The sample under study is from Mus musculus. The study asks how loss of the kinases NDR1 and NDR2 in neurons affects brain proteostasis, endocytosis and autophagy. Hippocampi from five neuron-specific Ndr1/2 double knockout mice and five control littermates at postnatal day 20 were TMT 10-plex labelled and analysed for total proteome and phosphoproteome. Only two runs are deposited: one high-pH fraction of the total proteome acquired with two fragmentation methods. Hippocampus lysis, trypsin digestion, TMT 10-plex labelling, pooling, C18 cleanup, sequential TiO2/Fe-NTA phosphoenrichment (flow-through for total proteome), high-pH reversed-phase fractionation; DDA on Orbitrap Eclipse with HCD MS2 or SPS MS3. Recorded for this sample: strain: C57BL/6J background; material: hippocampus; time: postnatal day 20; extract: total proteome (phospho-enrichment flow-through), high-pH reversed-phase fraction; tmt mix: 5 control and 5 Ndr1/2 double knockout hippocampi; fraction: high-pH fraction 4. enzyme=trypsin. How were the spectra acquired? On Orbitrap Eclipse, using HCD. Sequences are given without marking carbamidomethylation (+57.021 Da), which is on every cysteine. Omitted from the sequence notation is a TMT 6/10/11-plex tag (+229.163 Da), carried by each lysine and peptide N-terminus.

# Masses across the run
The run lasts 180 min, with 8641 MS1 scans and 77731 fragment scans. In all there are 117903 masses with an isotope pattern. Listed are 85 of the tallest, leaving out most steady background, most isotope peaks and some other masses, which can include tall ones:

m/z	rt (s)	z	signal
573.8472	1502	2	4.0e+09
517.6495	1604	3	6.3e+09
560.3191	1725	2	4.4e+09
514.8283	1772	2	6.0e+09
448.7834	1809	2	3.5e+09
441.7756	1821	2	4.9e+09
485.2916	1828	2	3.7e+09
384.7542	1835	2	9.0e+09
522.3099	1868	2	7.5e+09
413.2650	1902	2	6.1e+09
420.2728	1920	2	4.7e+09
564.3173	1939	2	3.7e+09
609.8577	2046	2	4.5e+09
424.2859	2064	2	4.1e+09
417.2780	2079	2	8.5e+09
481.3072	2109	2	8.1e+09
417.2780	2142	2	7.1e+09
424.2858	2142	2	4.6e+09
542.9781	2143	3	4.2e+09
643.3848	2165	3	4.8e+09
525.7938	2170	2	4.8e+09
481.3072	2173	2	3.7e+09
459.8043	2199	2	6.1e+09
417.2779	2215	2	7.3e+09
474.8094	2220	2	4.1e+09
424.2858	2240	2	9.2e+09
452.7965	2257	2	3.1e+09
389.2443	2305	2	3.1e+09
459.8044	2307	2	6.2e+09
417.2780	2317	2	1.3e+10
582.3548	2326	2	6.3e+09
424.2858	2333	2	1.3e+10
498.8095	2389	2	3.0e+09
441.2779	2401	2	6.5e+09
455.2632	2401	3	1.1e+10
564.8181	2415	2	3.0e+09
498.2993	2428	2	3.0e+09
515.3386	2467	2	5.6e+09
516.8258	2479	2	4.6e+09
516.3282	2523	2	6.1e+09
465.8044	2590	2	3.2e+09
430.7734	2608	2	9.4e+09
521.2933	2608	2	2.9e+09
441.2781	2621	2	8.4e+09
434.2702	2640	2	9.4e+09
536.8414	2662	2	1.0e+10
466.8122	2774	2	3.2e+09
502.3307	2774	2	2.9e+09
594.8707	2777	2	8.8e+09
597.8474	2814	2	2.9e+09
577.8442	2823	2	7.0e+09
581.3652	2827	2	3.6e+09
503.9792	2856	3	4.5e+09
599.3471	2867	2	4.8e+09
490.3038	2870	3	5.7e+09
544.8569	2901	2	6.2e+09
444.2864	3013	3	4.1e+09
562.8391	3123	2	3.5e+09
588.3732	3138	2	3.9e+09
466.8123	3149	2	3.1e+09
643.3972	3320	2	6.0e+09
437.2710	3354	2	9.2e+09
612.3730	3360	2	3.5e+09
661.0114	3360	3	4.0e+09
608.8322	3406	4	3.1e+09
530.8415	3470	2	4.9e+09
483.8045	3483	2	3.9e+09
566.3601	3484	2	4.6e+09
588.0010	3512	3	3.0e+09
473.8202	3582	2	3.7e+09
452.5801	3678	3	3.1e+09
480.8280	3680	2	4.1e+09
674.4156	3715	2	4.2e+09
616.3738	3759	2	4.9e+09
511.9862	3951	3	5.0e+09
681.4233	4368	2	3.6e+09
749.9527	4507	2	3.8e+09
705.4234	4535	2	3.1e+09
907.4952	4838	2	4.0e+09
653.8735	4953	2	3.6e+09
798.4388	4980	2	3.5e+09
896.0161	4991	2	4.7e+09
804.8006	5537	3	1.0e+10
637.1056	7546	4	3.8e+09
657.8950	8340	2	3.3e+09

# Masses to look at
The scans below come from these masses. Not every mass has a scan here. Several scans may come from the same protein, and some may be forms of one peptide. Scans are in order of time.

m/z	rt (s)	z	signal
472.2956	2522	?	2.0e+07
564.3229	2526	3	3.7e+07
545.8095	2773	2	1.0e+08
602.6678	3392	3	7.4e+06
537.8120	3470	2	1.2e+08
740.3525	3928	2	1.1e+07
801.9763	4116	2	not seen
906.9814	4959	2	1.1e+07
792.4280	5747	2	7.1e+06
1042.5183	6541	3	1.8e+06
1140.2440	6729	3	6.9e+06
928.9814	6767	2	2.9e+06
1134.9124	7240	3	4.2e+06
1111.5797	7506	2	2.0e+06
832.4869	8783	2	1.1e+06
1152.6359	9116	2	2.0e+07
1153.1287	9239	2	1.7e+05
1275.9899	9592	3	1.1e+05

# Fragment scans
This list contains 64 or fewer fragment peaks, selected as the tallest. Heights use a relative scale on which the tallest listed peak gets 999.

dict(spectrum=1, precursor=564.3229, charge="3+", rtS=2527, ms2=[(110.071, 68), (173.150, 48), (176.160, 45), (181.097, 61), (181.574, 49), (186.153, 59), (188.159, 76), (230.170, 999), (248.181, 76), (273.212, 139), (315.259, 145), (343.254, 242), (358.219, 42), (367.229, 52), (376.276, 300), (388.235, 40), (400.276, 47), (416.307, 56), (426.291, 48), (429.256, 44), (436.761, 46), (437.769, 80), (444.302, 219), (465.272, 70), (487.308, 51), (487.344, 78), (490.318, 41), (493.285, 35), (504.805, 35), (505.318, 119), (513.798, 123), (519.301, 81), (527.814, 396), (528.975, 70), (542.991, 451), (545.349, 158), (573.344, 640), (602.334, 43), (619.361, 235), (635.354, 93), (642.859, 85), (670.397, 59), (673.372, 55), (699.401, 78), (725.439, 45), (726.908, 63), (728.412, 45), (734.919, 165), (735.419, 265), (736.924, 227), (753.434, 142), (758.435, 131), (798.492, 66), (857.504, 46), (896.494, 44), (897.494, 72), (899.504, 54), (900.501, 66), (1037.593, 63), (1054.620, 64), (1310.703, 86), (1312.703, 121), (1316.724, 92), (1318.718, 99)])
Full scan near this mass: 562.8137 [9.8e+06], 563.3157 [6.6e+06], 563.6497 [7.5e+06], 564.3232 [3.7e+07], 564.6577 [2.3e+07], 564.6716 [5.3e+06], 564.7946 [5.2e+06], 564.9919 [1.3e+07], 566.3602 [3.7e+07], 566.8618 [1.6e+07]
Peptide matches: {"LTEPM(ox)VRNEK": "99%"}
Explained peaks: 230.170 -> intact tag, 315.259 -> a1, 343.254 -> b1, 376.276 -> y1, 388.235 -> y4 2+, 416.307 -> a2, 426.291 -> b2-H2O, 429.256 -> y5-NH3 2+, 437.769 -> y5 2+, 444.302 -> b2, 487.308 -> y2-H2O, 505.318 -> y2, 542.991 -> p-CH4SO 3+, 545.349 -> a3, 573.344 -> b3, 602.334 -> y3-NH3, 619.361 -> y3, 670.397 -> b4, 753.434 -> b5-CH4SO, 758.435 -> y4-NH3, 857.504 -> y5-NH3, 1054.620 -> y7-CH4SO

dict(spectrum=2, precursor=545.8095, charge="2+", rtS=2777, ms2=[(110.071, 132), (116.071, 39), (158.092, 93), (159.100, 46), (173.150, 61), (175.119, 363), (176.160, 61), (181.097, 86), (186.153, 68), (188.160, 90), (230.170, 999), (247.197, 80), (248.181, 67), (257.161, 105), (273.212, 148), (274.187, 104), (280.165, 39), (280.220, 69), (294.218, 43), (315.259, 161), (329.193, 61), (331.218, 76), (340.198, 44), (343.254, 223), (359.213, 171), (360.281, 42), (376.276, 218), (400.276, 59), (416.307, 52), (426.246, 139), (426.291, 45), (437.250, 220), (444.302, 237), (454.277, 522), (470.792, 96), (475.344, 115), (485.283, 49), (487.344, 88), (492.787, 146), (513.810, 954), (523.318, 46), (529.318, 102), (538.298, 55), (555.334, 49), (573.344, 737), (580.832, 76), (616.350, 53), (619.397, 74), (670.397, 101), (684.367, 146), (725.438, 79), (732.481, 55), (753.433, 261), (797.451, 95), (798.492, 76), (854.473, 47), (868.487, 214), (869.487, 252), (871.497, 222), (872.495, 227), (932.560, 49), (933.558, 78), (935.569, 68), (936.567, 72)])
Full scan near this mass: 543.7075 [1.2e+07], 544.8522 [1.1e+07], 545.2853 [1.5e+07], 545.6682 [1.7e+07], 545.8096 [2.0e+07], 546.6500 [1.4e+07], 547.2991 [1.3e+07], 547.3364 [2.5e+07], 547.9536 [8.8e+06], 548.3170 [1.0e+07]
Against scan 1, this peptide measures about 600.34 Da lighter. The peaks in common include that scan's b1, b2, b3 and b4.
Peptide matches: {"LTEPM(ox)VR": "99%"}
Explained peaks: 158.092 -> y1-NH3, 175.119 -> y1, 230.170 -> intact tag, 257.161 -> y2-NH3, 274.187 -> y2, 315.259 -> a1, 343.254 -> b1, 416.307 -> a2, 426.291 -> b2-H2O, 444.302 -> b2, 454.277 -> y4-CH4SO, 513.810 -> p-CH4SO 2+, 555.334 -> b3-H2O, 573.344 -> b3, 670.397 -> b4, 684.367 -> y6-CH4SO, 753.433 -> b5-CH4SO

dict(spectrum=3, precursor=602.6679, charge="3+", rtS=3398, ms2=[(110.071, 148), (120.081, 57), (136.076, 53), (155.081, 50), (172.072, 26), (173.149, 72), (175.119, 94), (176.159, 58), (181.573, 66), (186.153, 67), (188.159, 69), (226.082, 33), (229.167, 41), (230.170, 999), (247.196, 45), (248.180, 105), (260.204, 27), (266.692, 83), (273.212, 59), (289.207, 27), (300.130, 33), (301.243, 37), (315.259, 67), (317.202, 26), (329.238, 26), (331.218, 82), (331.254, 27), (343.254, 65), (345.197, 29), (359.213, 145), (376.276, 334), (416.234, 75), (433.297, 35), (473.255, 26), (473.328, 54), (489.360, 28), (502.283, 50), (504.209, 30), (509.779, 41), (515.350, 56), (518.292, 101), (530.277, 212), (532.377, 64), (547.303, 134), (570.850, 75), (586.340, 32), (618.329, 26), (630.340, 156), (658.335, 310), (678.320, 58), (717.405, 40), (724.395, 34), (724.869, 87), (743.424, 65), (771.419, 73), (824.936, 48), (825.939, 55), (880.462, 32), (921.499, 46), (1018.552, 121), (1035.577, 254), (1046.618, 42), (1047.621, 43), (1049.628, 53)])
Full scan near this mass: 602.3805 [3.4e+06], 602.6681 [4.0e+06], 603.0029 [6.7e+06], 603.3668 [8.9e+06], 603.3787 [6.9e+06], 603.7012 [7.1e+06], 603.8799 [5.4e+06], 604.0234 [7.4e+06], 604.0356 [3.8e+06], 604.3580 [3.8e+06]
Peptide matches: {"EGNQIPGFSDRK": "99%"}
Explained peaks: 120.081 -> Imm-F, 155.081 -> int(PG), 172.072 -> int(GN), 230.170 -> intact tag, 266.692 -> y2 2+, 300.130 -> int(GNQ), 331.218 -> a1, 359.213 -> b1, 376.276 -> y1, 416.234 -> b2, 502.283 -> a3, 504.209 -> int(PGFSD), 509.779 -> y7-NH3 2+, 515.350 -> y2-NH3, 518.292 -> y7 2+, 530.277 -> b3, 532.377 -> y2, 630.340 -> a4, 658.335 -> b4, 717.405 -> y4-NH3, 724.395 -> y11 2+, 743.424 -> a5, 771.419 -> b5, 921.499 -> y6-NH3, 1018.552 -> y7-NH3, 1035.577 -> y7

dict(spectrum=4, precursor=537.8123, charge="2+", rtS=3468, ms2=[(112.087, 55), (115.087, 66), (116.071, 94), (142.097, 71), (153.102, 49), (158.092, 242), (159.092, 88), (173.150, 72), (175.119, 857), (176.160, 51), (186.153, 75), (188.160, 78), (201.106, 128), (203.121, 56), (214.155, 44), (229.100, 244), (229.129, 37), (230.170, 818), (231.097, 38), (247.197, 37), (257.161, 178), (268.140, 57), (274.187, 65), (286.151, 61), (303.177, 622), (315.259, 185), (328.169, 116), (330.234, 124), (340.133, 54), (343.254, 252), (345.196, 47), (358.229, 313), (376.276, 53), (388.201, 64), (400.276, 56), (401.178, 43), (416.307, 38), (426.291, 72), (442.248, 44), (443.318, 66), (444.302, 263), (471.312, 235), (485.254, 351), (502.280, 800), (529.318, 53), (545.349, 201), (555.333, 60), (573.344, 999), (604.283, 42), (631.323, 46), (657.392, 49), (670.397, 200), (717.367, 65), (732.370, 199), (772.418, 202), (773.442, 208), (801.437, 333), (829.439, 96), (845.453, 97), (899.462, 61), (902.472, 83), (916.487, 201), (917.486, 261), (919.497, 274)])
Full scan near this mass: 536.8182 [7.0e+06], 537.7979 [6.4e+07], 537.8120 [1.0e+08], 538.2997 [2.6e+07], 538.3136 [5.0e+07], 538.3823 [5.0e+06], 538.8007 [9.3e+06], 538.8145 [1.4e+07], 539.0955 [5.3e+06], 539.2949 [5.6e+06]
Compared with scan 2, the neutral mass is about 15.99 Da lighter. The peaks in common include scan 2's b1, b2, b3, b4, y1 and y2.
Peptide matches: {"LTEPMVR": "99%"}
Explained peaks: 112.087 -> Imm-R-NH3, 158.092 -> y1-NH3, 175.119 -> y1, 201.106 -> int(PM-CO), 229.100 -> int(PM), 230.170 -> intact tag, 231.097 -> int(TE), 257.161 -> y2-NH3, 274.187 -> y2, 315.259 -> a1, 328.169 -> int(PMV), 343.254 -> b1, 388.201 -> y3-NH3, 416.307 -> a2, 426.291 -> b2-H2O, 444.302 -> b2, 485.254 -> y4-NH3, 502.280 -> y4, 545.349 -> a3, 555.333 -> b3-H2O, 573.344 -> b3, 631.323 -> y5, 670.397 -> b4, 732.370 -> y6, 773.442 -> a5, 801.437 -> b5

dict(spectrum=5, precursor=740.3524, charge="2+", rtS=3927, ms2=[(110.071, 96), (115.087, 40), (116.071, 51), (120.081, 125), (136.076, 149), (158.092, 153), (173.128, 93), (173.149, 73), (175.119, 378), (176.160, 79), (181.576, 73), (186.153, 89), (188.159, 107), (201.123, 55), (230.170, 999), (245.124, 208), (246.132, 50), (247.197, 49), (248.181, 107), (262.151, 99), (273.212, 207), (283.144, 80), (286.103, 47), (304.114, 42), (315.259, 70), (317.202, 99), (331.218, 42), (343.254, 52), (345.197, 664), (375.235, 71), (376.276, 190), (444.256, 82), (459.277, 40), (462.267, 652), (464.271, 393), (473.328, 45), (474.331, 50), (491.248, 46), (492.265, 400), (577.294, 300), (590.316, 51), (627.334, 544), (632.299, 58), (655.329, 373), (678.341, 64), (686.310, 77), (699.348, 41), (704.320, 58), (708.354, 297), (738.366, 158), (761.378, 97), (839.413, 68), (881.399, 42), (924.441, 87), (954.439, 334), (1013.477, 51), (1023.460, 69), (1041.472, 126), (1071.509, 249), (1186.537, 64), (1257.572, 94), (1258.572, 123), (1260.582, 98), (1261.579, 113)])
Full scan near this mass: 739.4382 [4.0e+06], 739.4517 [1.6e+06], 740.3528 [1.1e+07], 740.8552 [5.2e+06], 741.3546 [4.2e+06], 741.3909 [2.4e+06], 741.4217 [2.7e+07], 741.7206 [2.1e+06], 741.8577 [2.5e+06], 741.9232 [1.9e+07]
Peptide matches: {"DFYM(ox)TDSISR": "99%"}
Explained peaks: 120.081 -> Imm-F, 136.076 -> Imm-Y, 158.092 -> y1-NH3, 173.128 -> int(SI-CO), 175.119 -> y1, 201.123 -> int(SI), 230.170 -> intact tag, 245.124 -> y2-NH3, 262.151 -> y2, 286.103 -> int(TDS-H2O), 304.114 -> int(TDS), 317.202 -> a1, 345.197 -> b1, 375.235 -> y3, 444.256 -> y4-H2O, 462.267 -> y4, 464.271 -> a2, 492.265 -> b2, 577.294 -> y5, 627.334 -> a3, 655.329 -> b3, 678.341 -> y6, 708.354 -> p-CH4SO 2+, 738.366 -> b4-CH4SO, 761.378 -> y7-CH4SO, 839.413 -> b5-CH4SO, 924.441 -> y8-CH4SO, 954.439 -> b6-CH4SO, 1041.472 -> b7-CH4SO, 1071.509 -> y9-CH4SO

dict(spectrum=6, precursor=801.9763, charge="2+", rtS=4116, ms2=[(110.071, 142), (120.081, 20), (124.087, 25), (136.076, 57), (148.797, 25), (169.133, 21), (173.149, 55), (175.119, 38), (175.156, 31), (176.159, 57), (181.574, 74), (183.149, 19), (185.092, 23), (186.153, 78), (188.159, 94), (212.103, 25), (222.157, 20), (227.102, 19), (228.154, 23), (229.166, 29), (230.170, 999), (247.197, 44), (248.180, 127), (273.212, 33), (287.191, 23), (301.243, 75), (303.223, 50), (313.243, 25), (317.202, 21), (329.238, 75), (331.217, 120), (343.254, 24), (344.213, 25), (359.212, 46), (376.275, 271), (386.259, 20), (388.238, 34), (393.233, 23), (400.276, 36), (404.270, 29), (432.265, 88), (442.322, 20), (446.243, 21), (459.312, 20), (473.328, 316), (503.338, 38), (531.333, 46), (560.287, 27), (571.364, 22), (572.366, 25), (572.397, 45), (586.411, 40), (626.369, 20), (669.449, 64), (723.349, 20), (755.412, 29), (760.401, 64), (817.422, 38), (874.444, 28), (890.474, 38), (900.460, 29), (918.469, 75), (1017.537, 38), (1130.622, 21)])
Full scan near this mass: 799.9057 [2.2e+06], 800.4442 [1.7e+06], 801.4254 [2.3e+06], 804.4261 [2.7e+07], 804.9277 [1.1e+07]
Peptide matches: {"TTVNN(deam)GTVLPK": "90%", "TTVN(deam)NGTVLPK": "10%"}
These differ only in where the modification sits.
Explained peaks (best match): 230.170 -> intact tag, 303.223 -> a1, 331.217 -> b1, 376.275 -> y1, 404.270 -> a2, 432.265 -> b2, 473.328 -> y2, 503.338 -> a3, 531.333 -> b3, 586.411 -> y3, 760.401 -> b5, 817.422 -> b6, 890.474 -> a7, 900.460 -> b7-H2O, 918.469 -> b7, 1017.537 -> b8, 1130.622 -> b9

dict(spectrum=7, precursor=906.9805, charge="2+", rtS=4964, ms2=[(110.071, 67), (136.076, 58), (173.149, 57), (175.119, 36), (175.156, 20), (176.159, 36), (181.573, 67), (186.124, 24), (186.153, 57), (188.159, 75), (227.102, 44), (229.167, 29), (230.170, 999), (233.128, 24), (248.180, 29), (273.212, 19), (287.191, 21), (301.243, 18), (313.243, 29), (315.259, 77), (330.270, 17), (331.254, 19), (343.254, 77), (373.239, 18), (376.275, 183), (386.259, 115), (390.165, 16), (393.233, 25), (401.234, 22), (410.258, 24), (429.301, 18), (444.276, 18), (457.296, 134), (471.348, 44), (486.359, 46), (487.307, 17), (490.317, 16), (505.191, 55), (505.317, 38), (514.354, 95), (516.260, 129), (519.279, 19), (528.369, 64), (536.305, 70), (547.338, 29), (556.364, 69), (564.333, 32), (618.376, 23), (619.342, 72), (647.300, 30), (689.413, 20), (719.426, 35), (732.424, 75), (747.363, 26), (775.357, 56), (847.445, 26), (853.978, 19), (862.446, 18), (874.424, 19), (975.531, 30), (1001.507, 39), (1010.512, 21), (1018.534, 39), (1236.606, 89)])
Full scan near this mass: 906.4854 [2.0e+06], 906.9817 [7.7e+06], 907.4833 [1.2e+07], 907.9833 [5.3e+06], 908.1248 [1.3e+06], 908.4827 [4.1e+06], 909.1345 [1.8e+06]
Peptide matches: {"GNDMQVGTYIEK": "99%"}
Explained peaks: 136.076 -> Imm-Y, 230.170 -> intact tag, 287.191 -> b1, 373.239 -> a2, 376.275 -> y1, 401.234 -> b2, 487.307 -> y2-H2O, 505.317 -> y2, 516.260 -> b3, 647.300 -> b4, 747.363 -> a5, 775.357 -> b5, 874.424 -> b6
Looks chimeric with: INVYYNEAAGNK, charge 2, m/z 907.49; its peaks: 457.296 -> b2, 490.317 -> y2, 547.338 -> y3, 556.364 -> b3, 618.376 -> y4, 689.413 -> y5, 719.426 -> b4

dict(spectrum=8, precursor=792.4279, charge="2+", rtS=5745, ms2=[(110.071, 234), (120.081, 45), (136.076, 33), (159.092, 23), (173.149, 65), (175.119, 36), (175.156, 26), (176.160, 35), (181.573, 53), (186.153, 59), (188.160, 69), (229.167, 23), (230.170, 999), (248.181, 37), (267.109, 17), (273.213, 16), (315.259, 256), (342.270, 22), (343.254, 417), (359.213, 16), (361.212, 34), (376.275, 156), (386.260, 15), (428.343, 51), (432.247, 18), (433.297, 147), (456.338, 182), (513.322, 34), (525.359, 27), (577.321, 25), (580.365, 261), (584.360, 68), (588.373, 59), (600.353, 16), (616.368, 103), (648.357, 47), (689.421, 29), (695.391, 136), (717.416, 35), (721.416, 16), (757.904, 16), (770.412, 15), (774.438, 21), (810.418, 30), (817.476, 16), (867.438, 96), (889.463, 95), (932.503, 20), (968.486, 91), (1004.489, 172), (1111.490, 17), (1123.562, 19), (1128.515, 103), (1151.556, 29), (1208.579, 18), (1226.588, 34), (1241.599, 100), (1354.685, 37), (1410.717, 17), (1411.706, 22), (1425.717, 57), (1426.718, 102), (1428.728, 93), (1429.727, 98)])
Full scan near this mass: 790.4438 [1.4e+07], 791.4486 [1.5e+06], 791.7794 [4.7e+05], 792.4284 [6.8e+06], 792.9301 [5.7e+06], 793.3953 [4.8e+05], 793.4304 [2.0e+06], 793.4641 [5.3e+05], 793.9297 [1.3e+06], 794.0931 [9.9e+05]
Peptide matches: {"LLCTGDDFGK": "99%"}
Explained peaks: 120.081 -> Imm-F, 230.170 -> intact tag, 315.259 -> a1, 343.254 -> b1, 376.275 -> y1, 428.343 -> a2, 433.297 -> y2, 456.338 -> b2, 580.365 -> y3, 588.373 -> a3, 616.368 -> b3, 689.421 -> a4, 695.391 -> y4, 717.416 -> b4, 774.438 -> b5, 810.418 -> y5, 867.438 -> y6, 889.463 -> b6, 968.486 -> y7, 1004.489 -> b7, 1111.490 -> y8-NH3, 1123.562 -> a8, 1128.515 -> y8, 1151.556 -> b8, 1208.579 -> b9, 1241.599 -> y9

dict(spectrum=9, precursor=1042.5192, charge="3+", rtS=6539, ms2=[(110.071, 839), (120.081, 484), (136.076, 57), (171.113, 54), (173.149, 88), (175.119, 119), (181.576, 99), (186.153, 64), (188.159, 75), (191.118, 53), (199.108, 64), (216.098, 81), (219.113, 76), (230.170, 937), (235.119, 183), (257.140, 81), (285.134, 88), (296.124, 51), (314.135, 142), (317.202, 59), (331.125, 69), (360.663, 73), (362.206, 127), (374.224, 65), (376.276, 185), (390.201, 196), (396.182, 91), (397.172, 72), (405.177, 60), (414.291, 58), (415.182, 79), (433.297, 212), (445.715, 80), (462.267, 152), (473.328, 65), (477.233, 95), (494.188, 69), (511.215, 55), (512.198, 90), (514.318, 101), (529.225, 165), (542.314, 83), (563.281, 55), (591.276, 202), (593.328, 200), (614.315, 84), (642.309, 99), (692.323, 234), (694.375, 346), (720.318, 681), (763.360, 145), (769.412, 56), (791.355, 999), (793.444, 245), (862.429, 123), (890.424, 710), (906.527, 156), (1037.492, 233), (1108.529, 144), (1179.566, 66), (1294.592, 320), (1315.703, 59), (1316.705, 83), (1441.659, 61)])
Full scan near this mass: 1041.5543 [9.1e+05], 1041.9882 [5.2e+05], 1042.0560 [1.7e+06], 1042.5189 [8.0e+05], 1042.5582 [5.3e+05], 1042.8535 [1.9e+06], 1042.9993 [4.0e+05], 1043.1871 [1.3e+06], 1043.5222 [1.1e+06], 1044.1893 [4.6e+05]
Peptide matches: {"CSNEAVFAADFHPTDTNIIVTCGK": "99%"}
Explained peaks: 110.071 -> Imm-H, 120.081 -> Imm-F, 171.113 -> int(AV), 191.118 -> int(FA-CO), 199.108 -> int(PT), 216.098 -> int(TN), 219.113 -> int(FA), 230.170 -> intact tag, 235.119 -> int(HP), 257.140 -> int(FH-CO), 285.134 -> int(FH), 296.124 -> int(PTD-H2O), 314.135 -> int(PTD), 331.125 -> int(SNE), 362.206 -> a1, 376.276 -> y1, 390.201 -> b1, 405.177 -> int(FAAD), 415.182 -> int(PTDT), 433.297 -> y2, 477.233 -> b2, 529.225 -> int(PTDTN), 563.281 -> a3, 591.276 -> b3, 593.328 -> y3, 642.309 -> int(PTDTNI), 692.323 -> a4, 694.375 -> y4, 720.318 -> b4, 763.360 -> a5, 791.355 -> b5, 793.444 -> y5, 862.429 -> a6, 890.424 -> b6, 906.527 -> y6, 1037.492 -> b7, 1108.529 -> b8, 1179.566 -> b9, 1294.592 -> b10, 1441.659 -> b11

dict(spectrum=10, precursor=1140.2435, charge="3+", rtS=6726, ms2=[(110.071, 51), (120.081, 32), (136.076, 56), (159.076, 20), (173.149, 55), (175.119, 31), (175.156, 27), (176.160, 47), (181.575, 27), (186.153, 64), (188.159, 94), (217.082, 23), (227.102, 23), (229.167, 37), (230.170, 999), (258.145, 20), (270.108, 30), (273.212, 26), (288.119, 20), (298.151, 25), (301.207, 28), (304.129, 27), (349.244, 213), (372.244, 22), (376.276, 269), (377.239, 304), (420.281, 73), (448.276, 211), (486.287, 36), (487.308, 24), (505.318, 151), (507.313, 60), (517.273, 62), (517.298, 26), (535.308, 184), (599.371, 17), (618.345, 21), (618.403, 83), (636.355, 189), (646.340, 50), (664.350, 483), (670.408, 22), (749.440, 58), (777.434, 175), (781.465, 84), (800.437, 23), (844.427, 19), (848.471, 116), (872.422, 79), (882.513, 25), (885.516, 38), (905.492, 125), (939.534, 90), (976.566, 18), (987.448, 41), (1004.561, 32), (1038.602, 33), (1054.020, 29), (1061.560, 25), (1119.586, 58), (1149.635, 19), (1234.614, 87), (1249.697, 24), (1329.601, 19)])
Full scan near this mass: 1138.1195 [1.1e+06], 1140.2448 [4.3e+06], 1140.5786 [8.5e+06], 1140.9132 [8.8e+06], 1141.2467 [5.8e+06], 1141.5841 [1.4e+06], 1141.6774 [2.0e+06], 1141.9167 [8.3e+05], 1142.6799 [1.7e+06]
Peptide matches: {"FASEIAGVDDLGTTGRGNDM(ox)QVGTYIEK": "99%"}
Explained peaks: 120.081 -> Imm-F, 136.076 -> Imm-Y, 159.076 -> int(AS), 217.082 -> int(SE), 230.170 -> intact tag, 258.145 -> int(VGT), 270.108 -> int(ASE-H2O), 288.119 -> int(ASE), 349.244 -> a1, 376.276 -> y1, 377.239 -> b1, 420.281 -> a2, 448.276 -> b2, 487.308 -> y2-H2O, 505.318 -> y2, 507.313 -> a3, 517.298 -> b3-H2O, 535.308 -> b3, 618.403 -> y3, 636.355 -> a4, 646.340 -> b4-H2O, 664.350 -> b4, 749.440 -> a5, 777.434 -> b5, 781.465 -> y4, 848.471 -> b6, 882.513 -> y5, 905.492 -> b7, 939.534 -> y6, 976.566 -> a8, 1004.561 -> b8, 1038.602 -> y7, 1119.586 -> b9, 1149.635 -> y8-NH3, 1234.614 -> b10, 1249.697 -> y9-CH4SO

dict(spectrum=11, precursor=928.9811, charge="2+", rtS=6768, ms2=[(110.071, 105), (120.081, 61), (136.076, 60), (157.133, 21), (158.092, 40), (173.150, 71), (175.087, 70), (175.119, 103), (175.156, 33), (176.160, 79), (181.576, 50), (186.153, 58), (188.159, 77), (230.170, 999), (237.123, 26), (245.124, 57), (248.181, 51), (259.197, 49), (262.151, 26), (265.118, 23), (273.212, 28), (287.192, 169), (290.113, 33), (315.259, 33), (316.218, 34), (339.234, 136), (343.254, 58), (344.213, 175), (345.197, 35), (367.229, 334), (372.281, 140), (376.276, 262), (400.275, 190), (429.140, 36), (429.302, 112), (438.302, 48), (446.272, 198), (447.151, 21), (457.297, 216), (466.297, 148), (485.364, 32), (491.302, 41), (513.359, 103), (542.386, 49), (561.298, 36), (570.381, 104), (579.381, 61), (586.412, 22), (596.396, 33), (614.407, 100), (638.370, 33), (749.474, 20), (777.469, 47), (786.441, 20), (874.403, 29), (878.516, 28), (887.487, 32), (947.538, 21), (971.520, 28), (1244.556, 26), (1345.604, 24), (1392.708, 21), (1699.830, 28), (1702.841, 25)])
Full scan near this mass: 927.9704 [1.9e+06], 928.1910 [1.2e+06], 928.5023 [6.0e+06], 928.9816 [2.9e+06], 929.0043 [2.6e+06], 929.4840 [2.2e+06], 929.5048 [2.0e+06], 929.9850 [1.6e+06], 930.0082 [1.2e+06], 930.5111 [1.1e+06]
Peptide matches: {"GLLTYTSW(ox)EDALSR": "75%", "anything else": "25%"}
Explained peaks: 136.076 -> Imm-Y, 158.092 -> y1-NH3, 175.119 -> y1, 230.170 -> intact tag, 245.124 -> y2-NH3, 259.197 -> a1, 262.151 -> y2, 287.192 -> b1, 372.281 -> a2, 400.275 -> b2, 429.140 -> int(W(ox)ED-H2O), 446.272 -> y4, 447.151 -> int(W(ox)ED), 485.364 -> a3, 513.359 -> b3, 561.298 -> y5, 586.412 -> a4, 596.396 -> b4-H2O, 614.407 -> b4, 749.474 -> a5, 777.469 -> b5, 874.403 -> y7-H2O, 878.516 -> b6, 947.538 -> b7-H2O

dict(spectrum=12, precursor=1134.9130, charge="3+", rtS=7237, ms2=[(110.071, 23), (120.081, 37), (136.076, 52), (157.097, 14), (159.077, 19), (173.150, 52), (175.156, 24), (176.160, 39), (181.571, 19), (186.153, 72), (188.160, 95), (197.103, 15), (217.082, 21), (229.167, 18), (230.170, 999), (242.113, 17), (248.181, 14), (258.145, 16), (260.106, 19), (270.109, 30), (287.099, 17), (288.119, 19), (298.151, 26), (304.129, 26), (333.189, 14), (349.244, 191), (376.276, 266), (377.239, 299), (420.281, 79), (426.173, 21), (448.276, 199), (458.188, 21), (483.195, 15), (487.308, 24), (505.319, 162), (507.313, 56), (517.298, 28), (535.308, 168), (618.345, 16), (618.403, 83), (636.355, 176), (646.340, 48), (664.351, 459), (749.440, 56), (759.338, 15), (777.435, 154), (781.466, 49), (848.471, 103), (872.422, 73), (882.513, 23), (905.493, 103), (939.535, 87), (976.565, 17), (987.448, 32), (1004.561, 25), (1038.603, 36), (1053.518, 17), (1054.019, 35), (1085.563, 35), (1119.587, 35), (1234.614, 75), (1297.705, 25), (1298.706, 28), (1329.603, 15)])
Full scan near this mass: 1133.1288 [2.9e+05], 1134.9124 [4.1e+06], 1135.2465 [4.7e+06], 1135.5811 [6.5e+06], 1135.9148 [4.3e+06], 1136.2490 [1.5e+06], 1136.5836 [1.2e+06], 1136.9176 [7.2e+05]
Compared with scan 10, the neutral mass is about 15.99 Da lighter. Shared peaks include that scan's b10, y1, y2, y3, y4, y5, y6 and y7.
Peptide matches: {"FASEIAGVDDLGTTGRGNDMQVGTYIEK": "99%"}
Explained peaks: 120.081 -> Imm-F, 136.076 -> Imm-Y, 157.097 -> int(GV), 159.077 -> int(AS), 217.082 -> int(SE), 230.170 -> intact tag, 258.145 -> int(VGT), 260.106 -> int(MQ), 270.109 -> int(ASE-H2O), 287.099 -> int(GND), 288.119 -> int(ASE), 349.244 -> a1, 376.276 -> y1, 377.239 -> b1, 420.281 -> a2, 448.276 -> b2, 487.308 -> y2-H2O, 505.319 -> y2, 507.313 -> a3, 517.298 -> b3-H2O, 535.308 -> b3, 618.403 -> y3, 636.355 -> a4, 646.340 -> b4-H2O, 664.351 -> b4, 749.440 -> a5, 777.435 -> b5, 781.466 -> y4, 848.471 -> b6, 882.513 -> y5, 905.493 -> b7, 939.535 -> y6, 976.565 -> a8, 1004.561 -> b8, 1038.603 -> y7, 1053.518 -> b19 2+, 1054.019 -> b19 2+ isotope, 1119.587 -> b9, 1234.614 -> b10, 1297.705 -> y9, 1298.706 -> y9 isotope

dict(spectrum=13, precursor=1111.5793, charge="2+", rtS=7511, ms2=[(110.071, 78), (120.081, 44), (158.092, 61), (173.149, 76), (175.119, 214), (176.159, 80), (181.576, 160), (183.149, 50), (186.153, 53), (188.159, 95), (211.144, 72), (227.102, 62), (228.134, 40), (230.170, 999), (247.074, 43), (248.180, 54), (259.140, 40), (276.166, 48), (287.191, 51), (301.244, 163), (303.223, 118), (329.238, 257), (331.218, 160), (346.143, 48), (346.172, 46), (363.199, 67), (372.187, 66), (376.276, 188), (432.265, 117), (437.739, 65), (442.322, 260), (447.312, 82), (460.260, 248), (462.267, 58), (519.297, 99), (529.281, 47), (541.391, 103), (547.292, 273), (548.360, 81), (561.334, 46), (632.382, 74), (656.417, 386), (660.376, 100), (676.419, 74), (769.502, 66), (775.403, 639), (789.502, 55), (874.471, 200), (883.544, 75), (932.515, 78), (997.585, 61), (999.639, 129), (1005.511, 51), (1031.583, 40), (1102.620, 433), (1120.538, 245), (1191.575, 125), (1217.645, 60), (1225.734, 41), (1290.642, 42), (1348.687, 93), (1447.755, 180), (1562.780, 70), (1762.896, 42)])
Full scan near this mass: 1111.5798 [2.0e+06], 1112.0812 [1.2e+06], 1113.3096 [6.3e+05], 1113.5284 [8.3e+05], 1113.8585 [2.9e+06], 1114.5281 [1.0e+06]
Peptide matches: {"TESIDVMDAVGSNIVVSTR": "99%"}
Explained peaks: 158.092 -> y1-NH3, 175.119 -> y1, 228.134 -> int(NI), 230.170 -> intact tag, 247.074 -> int(MD), 259.140 -> y2-NH3, 276.166 -> y2, 303.223 -> a1, 331.218 -> b1, 346.143 -> int(DVM), 346.172 -> y3-NH3, 363.199 -> y3, 372.187 -> int(GSNI), 432.265 -> a2, 460.260 -> b2, 462.267 -> y4, 519.297 -> a3, 529.281 -> b3-H2O, 547.292 -> b3, 561.334 -> y5, 632.382 -> a4, 660.376 -> b4, 775.403 -> b5, 874.471 -> b6, 932.515 -> y9, 1005.511 -> b7, 1031.583 -> y10, 1102.620 -> y11, 1120.538 -> b8, 1191.575 -> b9, 1217.645 -> y12, 1290.642 -> b10, 1348.687 -> y13, 1447.755 -> y14, 1562.780 -> y15, 1762.896 -> y17

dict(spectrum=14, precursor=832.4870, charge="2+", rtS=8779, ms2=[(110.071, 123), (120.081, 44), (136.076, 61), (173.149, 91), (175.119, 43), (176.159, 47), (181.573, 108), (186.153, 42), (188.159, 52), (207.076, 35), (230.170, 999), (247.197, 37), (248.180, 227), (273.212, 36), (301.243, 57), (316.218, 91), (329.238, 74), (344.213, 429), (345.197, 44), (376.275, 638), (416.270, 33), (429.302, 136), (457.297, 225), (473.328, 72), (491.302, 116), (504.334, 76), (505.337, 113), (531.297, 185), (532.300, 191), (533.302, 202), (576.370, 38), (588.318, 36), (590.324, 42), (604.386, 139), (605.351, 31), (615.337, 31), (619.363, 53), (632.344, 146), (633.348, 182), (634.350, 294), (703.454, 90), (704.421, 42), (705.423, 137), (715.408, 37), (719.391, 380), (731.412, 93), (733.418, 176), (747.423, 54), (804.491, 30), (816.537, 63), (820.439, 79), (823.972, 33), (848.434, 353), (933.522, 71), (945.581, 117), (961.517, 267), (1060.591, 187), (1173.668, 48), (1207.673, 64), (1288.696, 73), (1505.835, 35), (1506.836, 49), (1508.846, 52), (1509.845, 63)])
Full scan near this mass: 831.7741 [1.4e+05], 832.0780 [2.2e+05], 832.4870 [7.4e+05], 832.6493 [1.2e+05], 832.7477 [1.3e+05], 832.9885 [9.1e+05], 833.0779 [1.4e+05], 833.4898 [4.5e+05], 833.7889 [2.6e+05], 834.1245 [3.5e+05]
Peptide matches: {"NLFDELVLDK": "99%"}
Explained peaks: 120.081 -> Imm-F, 230.170 -> intact tag, 316.218 -> a1, 344.213 -> b1, 376.275 -> y1, 429.302 -> a2, 457.297 -> b2, 491.302 -> y2, 576.370 -> a3, 604.386 -> y3, 703.454 -> y4, 719.391 -> b4, 816.537 -> y5, 820.439 -> a5, 823.972 -> p-NH3 2+, 848.434 -> b5, 933.522 -> a6, 945.581 -> y6, 961.517 -> b6, 1060.591 -> b7, 1173.668 -> b8, 1207.673 -> y8, 1288.696 -> b9

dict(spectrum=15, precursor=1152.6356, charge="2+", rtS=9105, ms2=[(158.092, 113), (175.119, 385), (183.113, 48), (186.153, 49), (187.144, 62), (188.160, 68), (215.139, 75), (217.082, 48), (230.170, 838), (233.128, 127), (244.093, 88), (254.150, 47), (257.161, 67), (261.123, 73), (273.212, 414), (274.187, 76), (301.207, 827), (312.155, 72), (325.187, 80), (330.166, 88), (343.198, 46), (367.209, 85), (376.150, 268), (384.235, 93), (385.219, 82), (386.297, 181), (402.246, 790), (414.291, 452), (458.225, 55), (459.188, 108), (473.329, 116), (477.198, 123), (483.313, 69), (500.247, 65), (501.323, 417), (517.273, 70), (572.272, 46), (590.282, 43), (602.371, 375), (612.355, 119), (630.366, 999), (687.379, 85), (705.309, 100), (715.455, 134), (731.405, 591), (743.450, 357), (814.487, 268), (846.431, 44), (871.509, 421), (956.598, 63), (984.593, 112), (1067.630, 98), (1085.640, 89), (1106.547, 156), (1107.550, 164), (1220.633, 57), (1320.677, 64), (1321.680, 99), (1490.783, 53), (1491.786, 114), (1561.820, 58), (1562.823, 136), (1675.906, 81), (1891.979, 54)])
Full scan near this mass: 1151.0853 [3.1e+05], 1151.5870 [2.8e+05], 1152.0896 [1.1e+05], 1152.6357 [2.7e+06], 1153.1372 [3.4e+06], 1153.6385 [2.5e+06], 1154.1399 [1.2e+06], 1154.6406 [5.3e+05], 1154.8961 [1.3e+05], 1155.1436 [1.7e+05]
Peptide matches: {"ALSEIAGITLPYDTLDQVR": "75%", "ALSEIAGITLPYDLTDQVR": "20%"}
These differ by one swap of neighbours.
Explained peaks (best match): 158.092 -> y1-NH3, 175.119 -> y1, 187.144 -> int(IT-CO), 215.139 -> int(IT), 217.082 -> int(SE), 230.170 -> intact tag, 233.128 -> int(PY-CO), 244.093 -> int(DQ), 257.161 -> y2-NH3, 261.123 -> int(PY), 273.212 -> a1, 274.187 -> y2, 301.207 -> b1, 312.155 -> int(LSE-H2O), 330.166 -> int(LSE), 343.198 -> int(AGIT), 376.150 -> int(PYD), 384.235 -> y3-H2O, 385.219 -> y3-NH3, 386.297 -> a2, 402.246 -> y3, 414.291 -> b2, 458.225 -> int(TLDQ), 473.329 -> a3, 477.198 -> int(PYDT), 483.313 -> b3-H2O, 500.247 -> y4-NH3, 501.323 -> b3, 517.273 -> y4, 590.282 -> int(PYDTL), 602.371 -> a4, 612.355 -> b4-H2O, 630.366 -> b4, 705.309 -> int(PYDTLD), 715.455 -> a5, 731.405 -> y6, 743.450 -> b5, 814.487 -> b6, 846.431 -> y7, 871.509 -> b7, 956.598 -> a8, 984.593 -> b8, 1067.630 -> b9-H2O, 1085.640 -> b9, 1106.547 -> y9, 1107.550 -> y9 isotope, 1320.677 -> y11, 1321.680 -> y11 isotope, 1490.783 -> y13, 1561.820 -> y14

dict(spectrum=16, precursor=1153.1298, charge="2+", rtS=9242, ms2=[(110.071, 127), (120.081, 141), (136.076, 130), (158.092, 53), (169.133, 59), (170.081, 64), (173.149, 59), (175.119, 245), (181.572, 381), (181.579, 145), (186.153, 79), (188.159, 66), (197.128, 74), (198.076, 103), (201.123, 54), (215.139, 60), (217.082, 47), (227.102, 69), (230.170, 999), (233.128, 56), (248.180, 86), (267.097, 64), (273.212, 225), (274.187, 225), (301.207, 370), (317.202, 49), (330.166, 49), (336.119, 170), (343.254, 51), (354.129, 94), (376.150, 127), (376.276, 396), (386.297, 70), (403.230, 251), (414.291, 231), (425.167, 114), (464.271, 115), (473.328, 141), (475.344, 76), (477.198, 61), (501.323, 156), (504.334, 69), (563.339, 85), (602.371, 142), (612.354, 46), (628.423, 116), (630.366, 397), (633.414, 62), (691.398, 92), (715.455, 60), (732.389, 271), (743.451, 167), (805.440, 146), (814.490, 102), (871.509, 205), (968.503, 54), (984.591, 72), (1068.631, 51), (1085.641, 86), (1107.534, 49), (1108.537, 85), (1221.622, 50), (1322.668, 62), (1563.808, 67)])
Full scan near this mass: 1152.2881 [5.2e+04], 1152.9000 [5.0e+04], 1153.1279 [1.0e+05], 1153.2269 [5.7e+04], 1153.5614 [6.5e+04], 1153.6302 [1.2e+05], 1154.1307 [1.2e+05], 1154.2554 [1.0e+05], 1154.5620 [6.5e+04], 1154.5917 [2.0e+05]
Peptide matches: {"ALSEIAGITLPYDTLDQ(deam)VR": "99%"}
Explained peaks: 136.076 -> Imm-Y, 158.092 -> y1-NH3, 175.119 -> y1, 197.128 -> int(IT-H2O), 201.123 -> int(LS), 215.139 -> int(IT), 217.082 -> int(SE), 230.170 -> intact tag, 273.212 -> a1, 274.187 -> y2, 301.207 -> b1, 330.166 -> int(LSE), 376.150 -> int(PYD), 386.297 -> a2, 403.230 -> y3, 414.291 -> b2, 473.328 -> a3, 477.198 -> int(PYDT), 501.323 -> b3, 602.371 -> a4, 612.354 -> b4-H2O, 630.366 -> b4, 715.455 -> a5, 732.389 -> y6, 743.451 -> b5, 814.490 -> b6, 871.509 -> b7, 984.591 -> b8, 1085.641 -> b9, 1107.534 -> y9

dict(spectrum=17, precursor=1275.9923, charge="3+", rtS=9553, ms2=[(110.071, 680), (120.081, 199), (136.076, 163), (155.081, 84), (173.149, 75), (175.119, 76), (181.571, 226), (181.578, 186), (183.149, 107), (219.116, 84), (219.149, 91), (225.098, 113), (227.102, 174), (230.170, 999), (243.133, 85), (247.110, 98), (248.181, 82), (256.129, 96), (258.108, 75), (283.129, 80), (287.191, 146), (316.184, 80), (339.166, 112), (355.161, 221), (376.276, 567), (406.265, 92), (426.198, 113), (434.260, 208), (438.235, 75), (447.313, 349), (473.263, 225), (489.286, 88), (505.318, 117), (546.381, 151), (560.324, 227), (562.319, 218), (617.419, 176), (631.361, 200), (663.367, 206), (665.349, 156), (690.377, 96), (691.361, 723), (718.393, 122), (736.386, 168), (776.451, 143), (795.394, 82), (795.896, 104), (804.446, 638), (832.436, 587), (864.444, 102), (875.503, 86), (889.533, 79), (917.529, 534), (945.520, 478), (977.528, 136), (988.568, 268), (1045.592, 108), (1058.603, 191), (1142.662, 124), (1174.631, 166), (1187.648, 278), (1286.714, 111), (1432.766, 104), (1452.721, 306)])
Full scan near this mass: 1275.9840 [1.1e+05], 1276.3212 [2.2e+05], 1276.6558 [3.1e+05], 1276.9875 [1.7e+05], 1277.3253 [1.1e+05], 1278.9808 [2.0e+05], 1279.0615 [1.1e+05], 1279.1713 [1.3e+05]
Peptide matches: {"TGTAASNLIEVFVDGQSVM(ox)VEPGTTVLQACEK": "95%"}
Explained peaks: 120.081 -> Imm-F, 230.170 -> intact tag, 256.129 -> int(PGT), 376.276 -> y1, 489.286 -> b3, 505.318 -> y2, 560.324 -> b4, 631.361 -> b5, 665.349 -> y3, 718.393 -> b6, 736.386 -> y4, 804.446 -> a7, 832.436 -> b7, 864.444 -> y5, 917.529 -> a8, 945.520 -> b8, 977.528 -> y6, 1058.603 -> b9, 1187.648 -> b10, 1286.714 -> b11, 1432.766 -> y11

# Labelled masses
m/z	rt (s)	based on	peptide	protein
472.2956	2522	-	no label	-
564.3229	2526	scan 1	LTEPM(ox)VRNEK	Ndufs1
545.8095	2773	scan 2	LTEPM(ox)VR	Ndufs1
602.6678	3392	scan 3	EGNQIPGFSDRK	Rabl3
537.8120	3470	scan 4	LTEPMVR	Ndufs1
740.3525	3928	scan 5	DFYM(ox)TDSISR	Ndufs1
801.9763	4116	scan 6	TTVNN(deam)GTVLPK (site uncertain)	Eml1
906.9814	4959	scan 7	GNDMQVGTYIEK	Ndufs1
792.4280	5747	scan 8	LLCTGDDFGK	Eml1
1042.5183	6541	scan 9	CSNEAVFAADFHPTDTNIIVTCGK	Eml1
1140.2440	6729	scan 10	FASEIAGVDDLGTTGRGNDM(ox)QVGTYIEK	Ndufs1
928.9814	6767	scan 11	GLLTYTSW(ox)EDALSR (uncertain)	Ndufs1, if the peptide is right
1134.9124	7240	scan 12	FASEIAGVDDLGTTGRGNDMQVGTYIEK	Ndufs1
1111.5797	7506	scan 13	TESIDVMDAVGSNIVVSTR	Ndufs1
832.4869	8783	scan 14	NLFDELVLDK	Mug1
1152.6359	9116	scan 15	ALSEIAGITLPYDTLDQVR (uncertain)	Ndufs1, if the peptide is right
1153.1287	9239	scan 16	ALSEIAGITLPYDTLDQ(deam)VR	Ndufs1
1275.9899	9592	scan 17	TGTAASNLIEVFVDGQSVM(ox)VEPGTTVLQACEK	Ndufs1

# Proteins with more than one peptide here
- Scans 1, 2, 4, 5, 7, 10, 12, 13, 16 and 17: 8 peptides of NADH-ubiquinone oxidoreductase 75 kDa subunit, mitochondrial (Ndufs1, Q91VD9). These scans cover residues 24-55, 185-212, 248-266, 302-311, 625-643 and 693-702 of its 727 residues. Scans 11 and 15 may belong here too.
- Scans 6, 8 and 9: 3 peptides of Echinoderm microtubule-associated protein-like 1 (Eml1, Q05BC3). These scans cover residues 95-105, 368-391 and 752-761 of its 814 residues.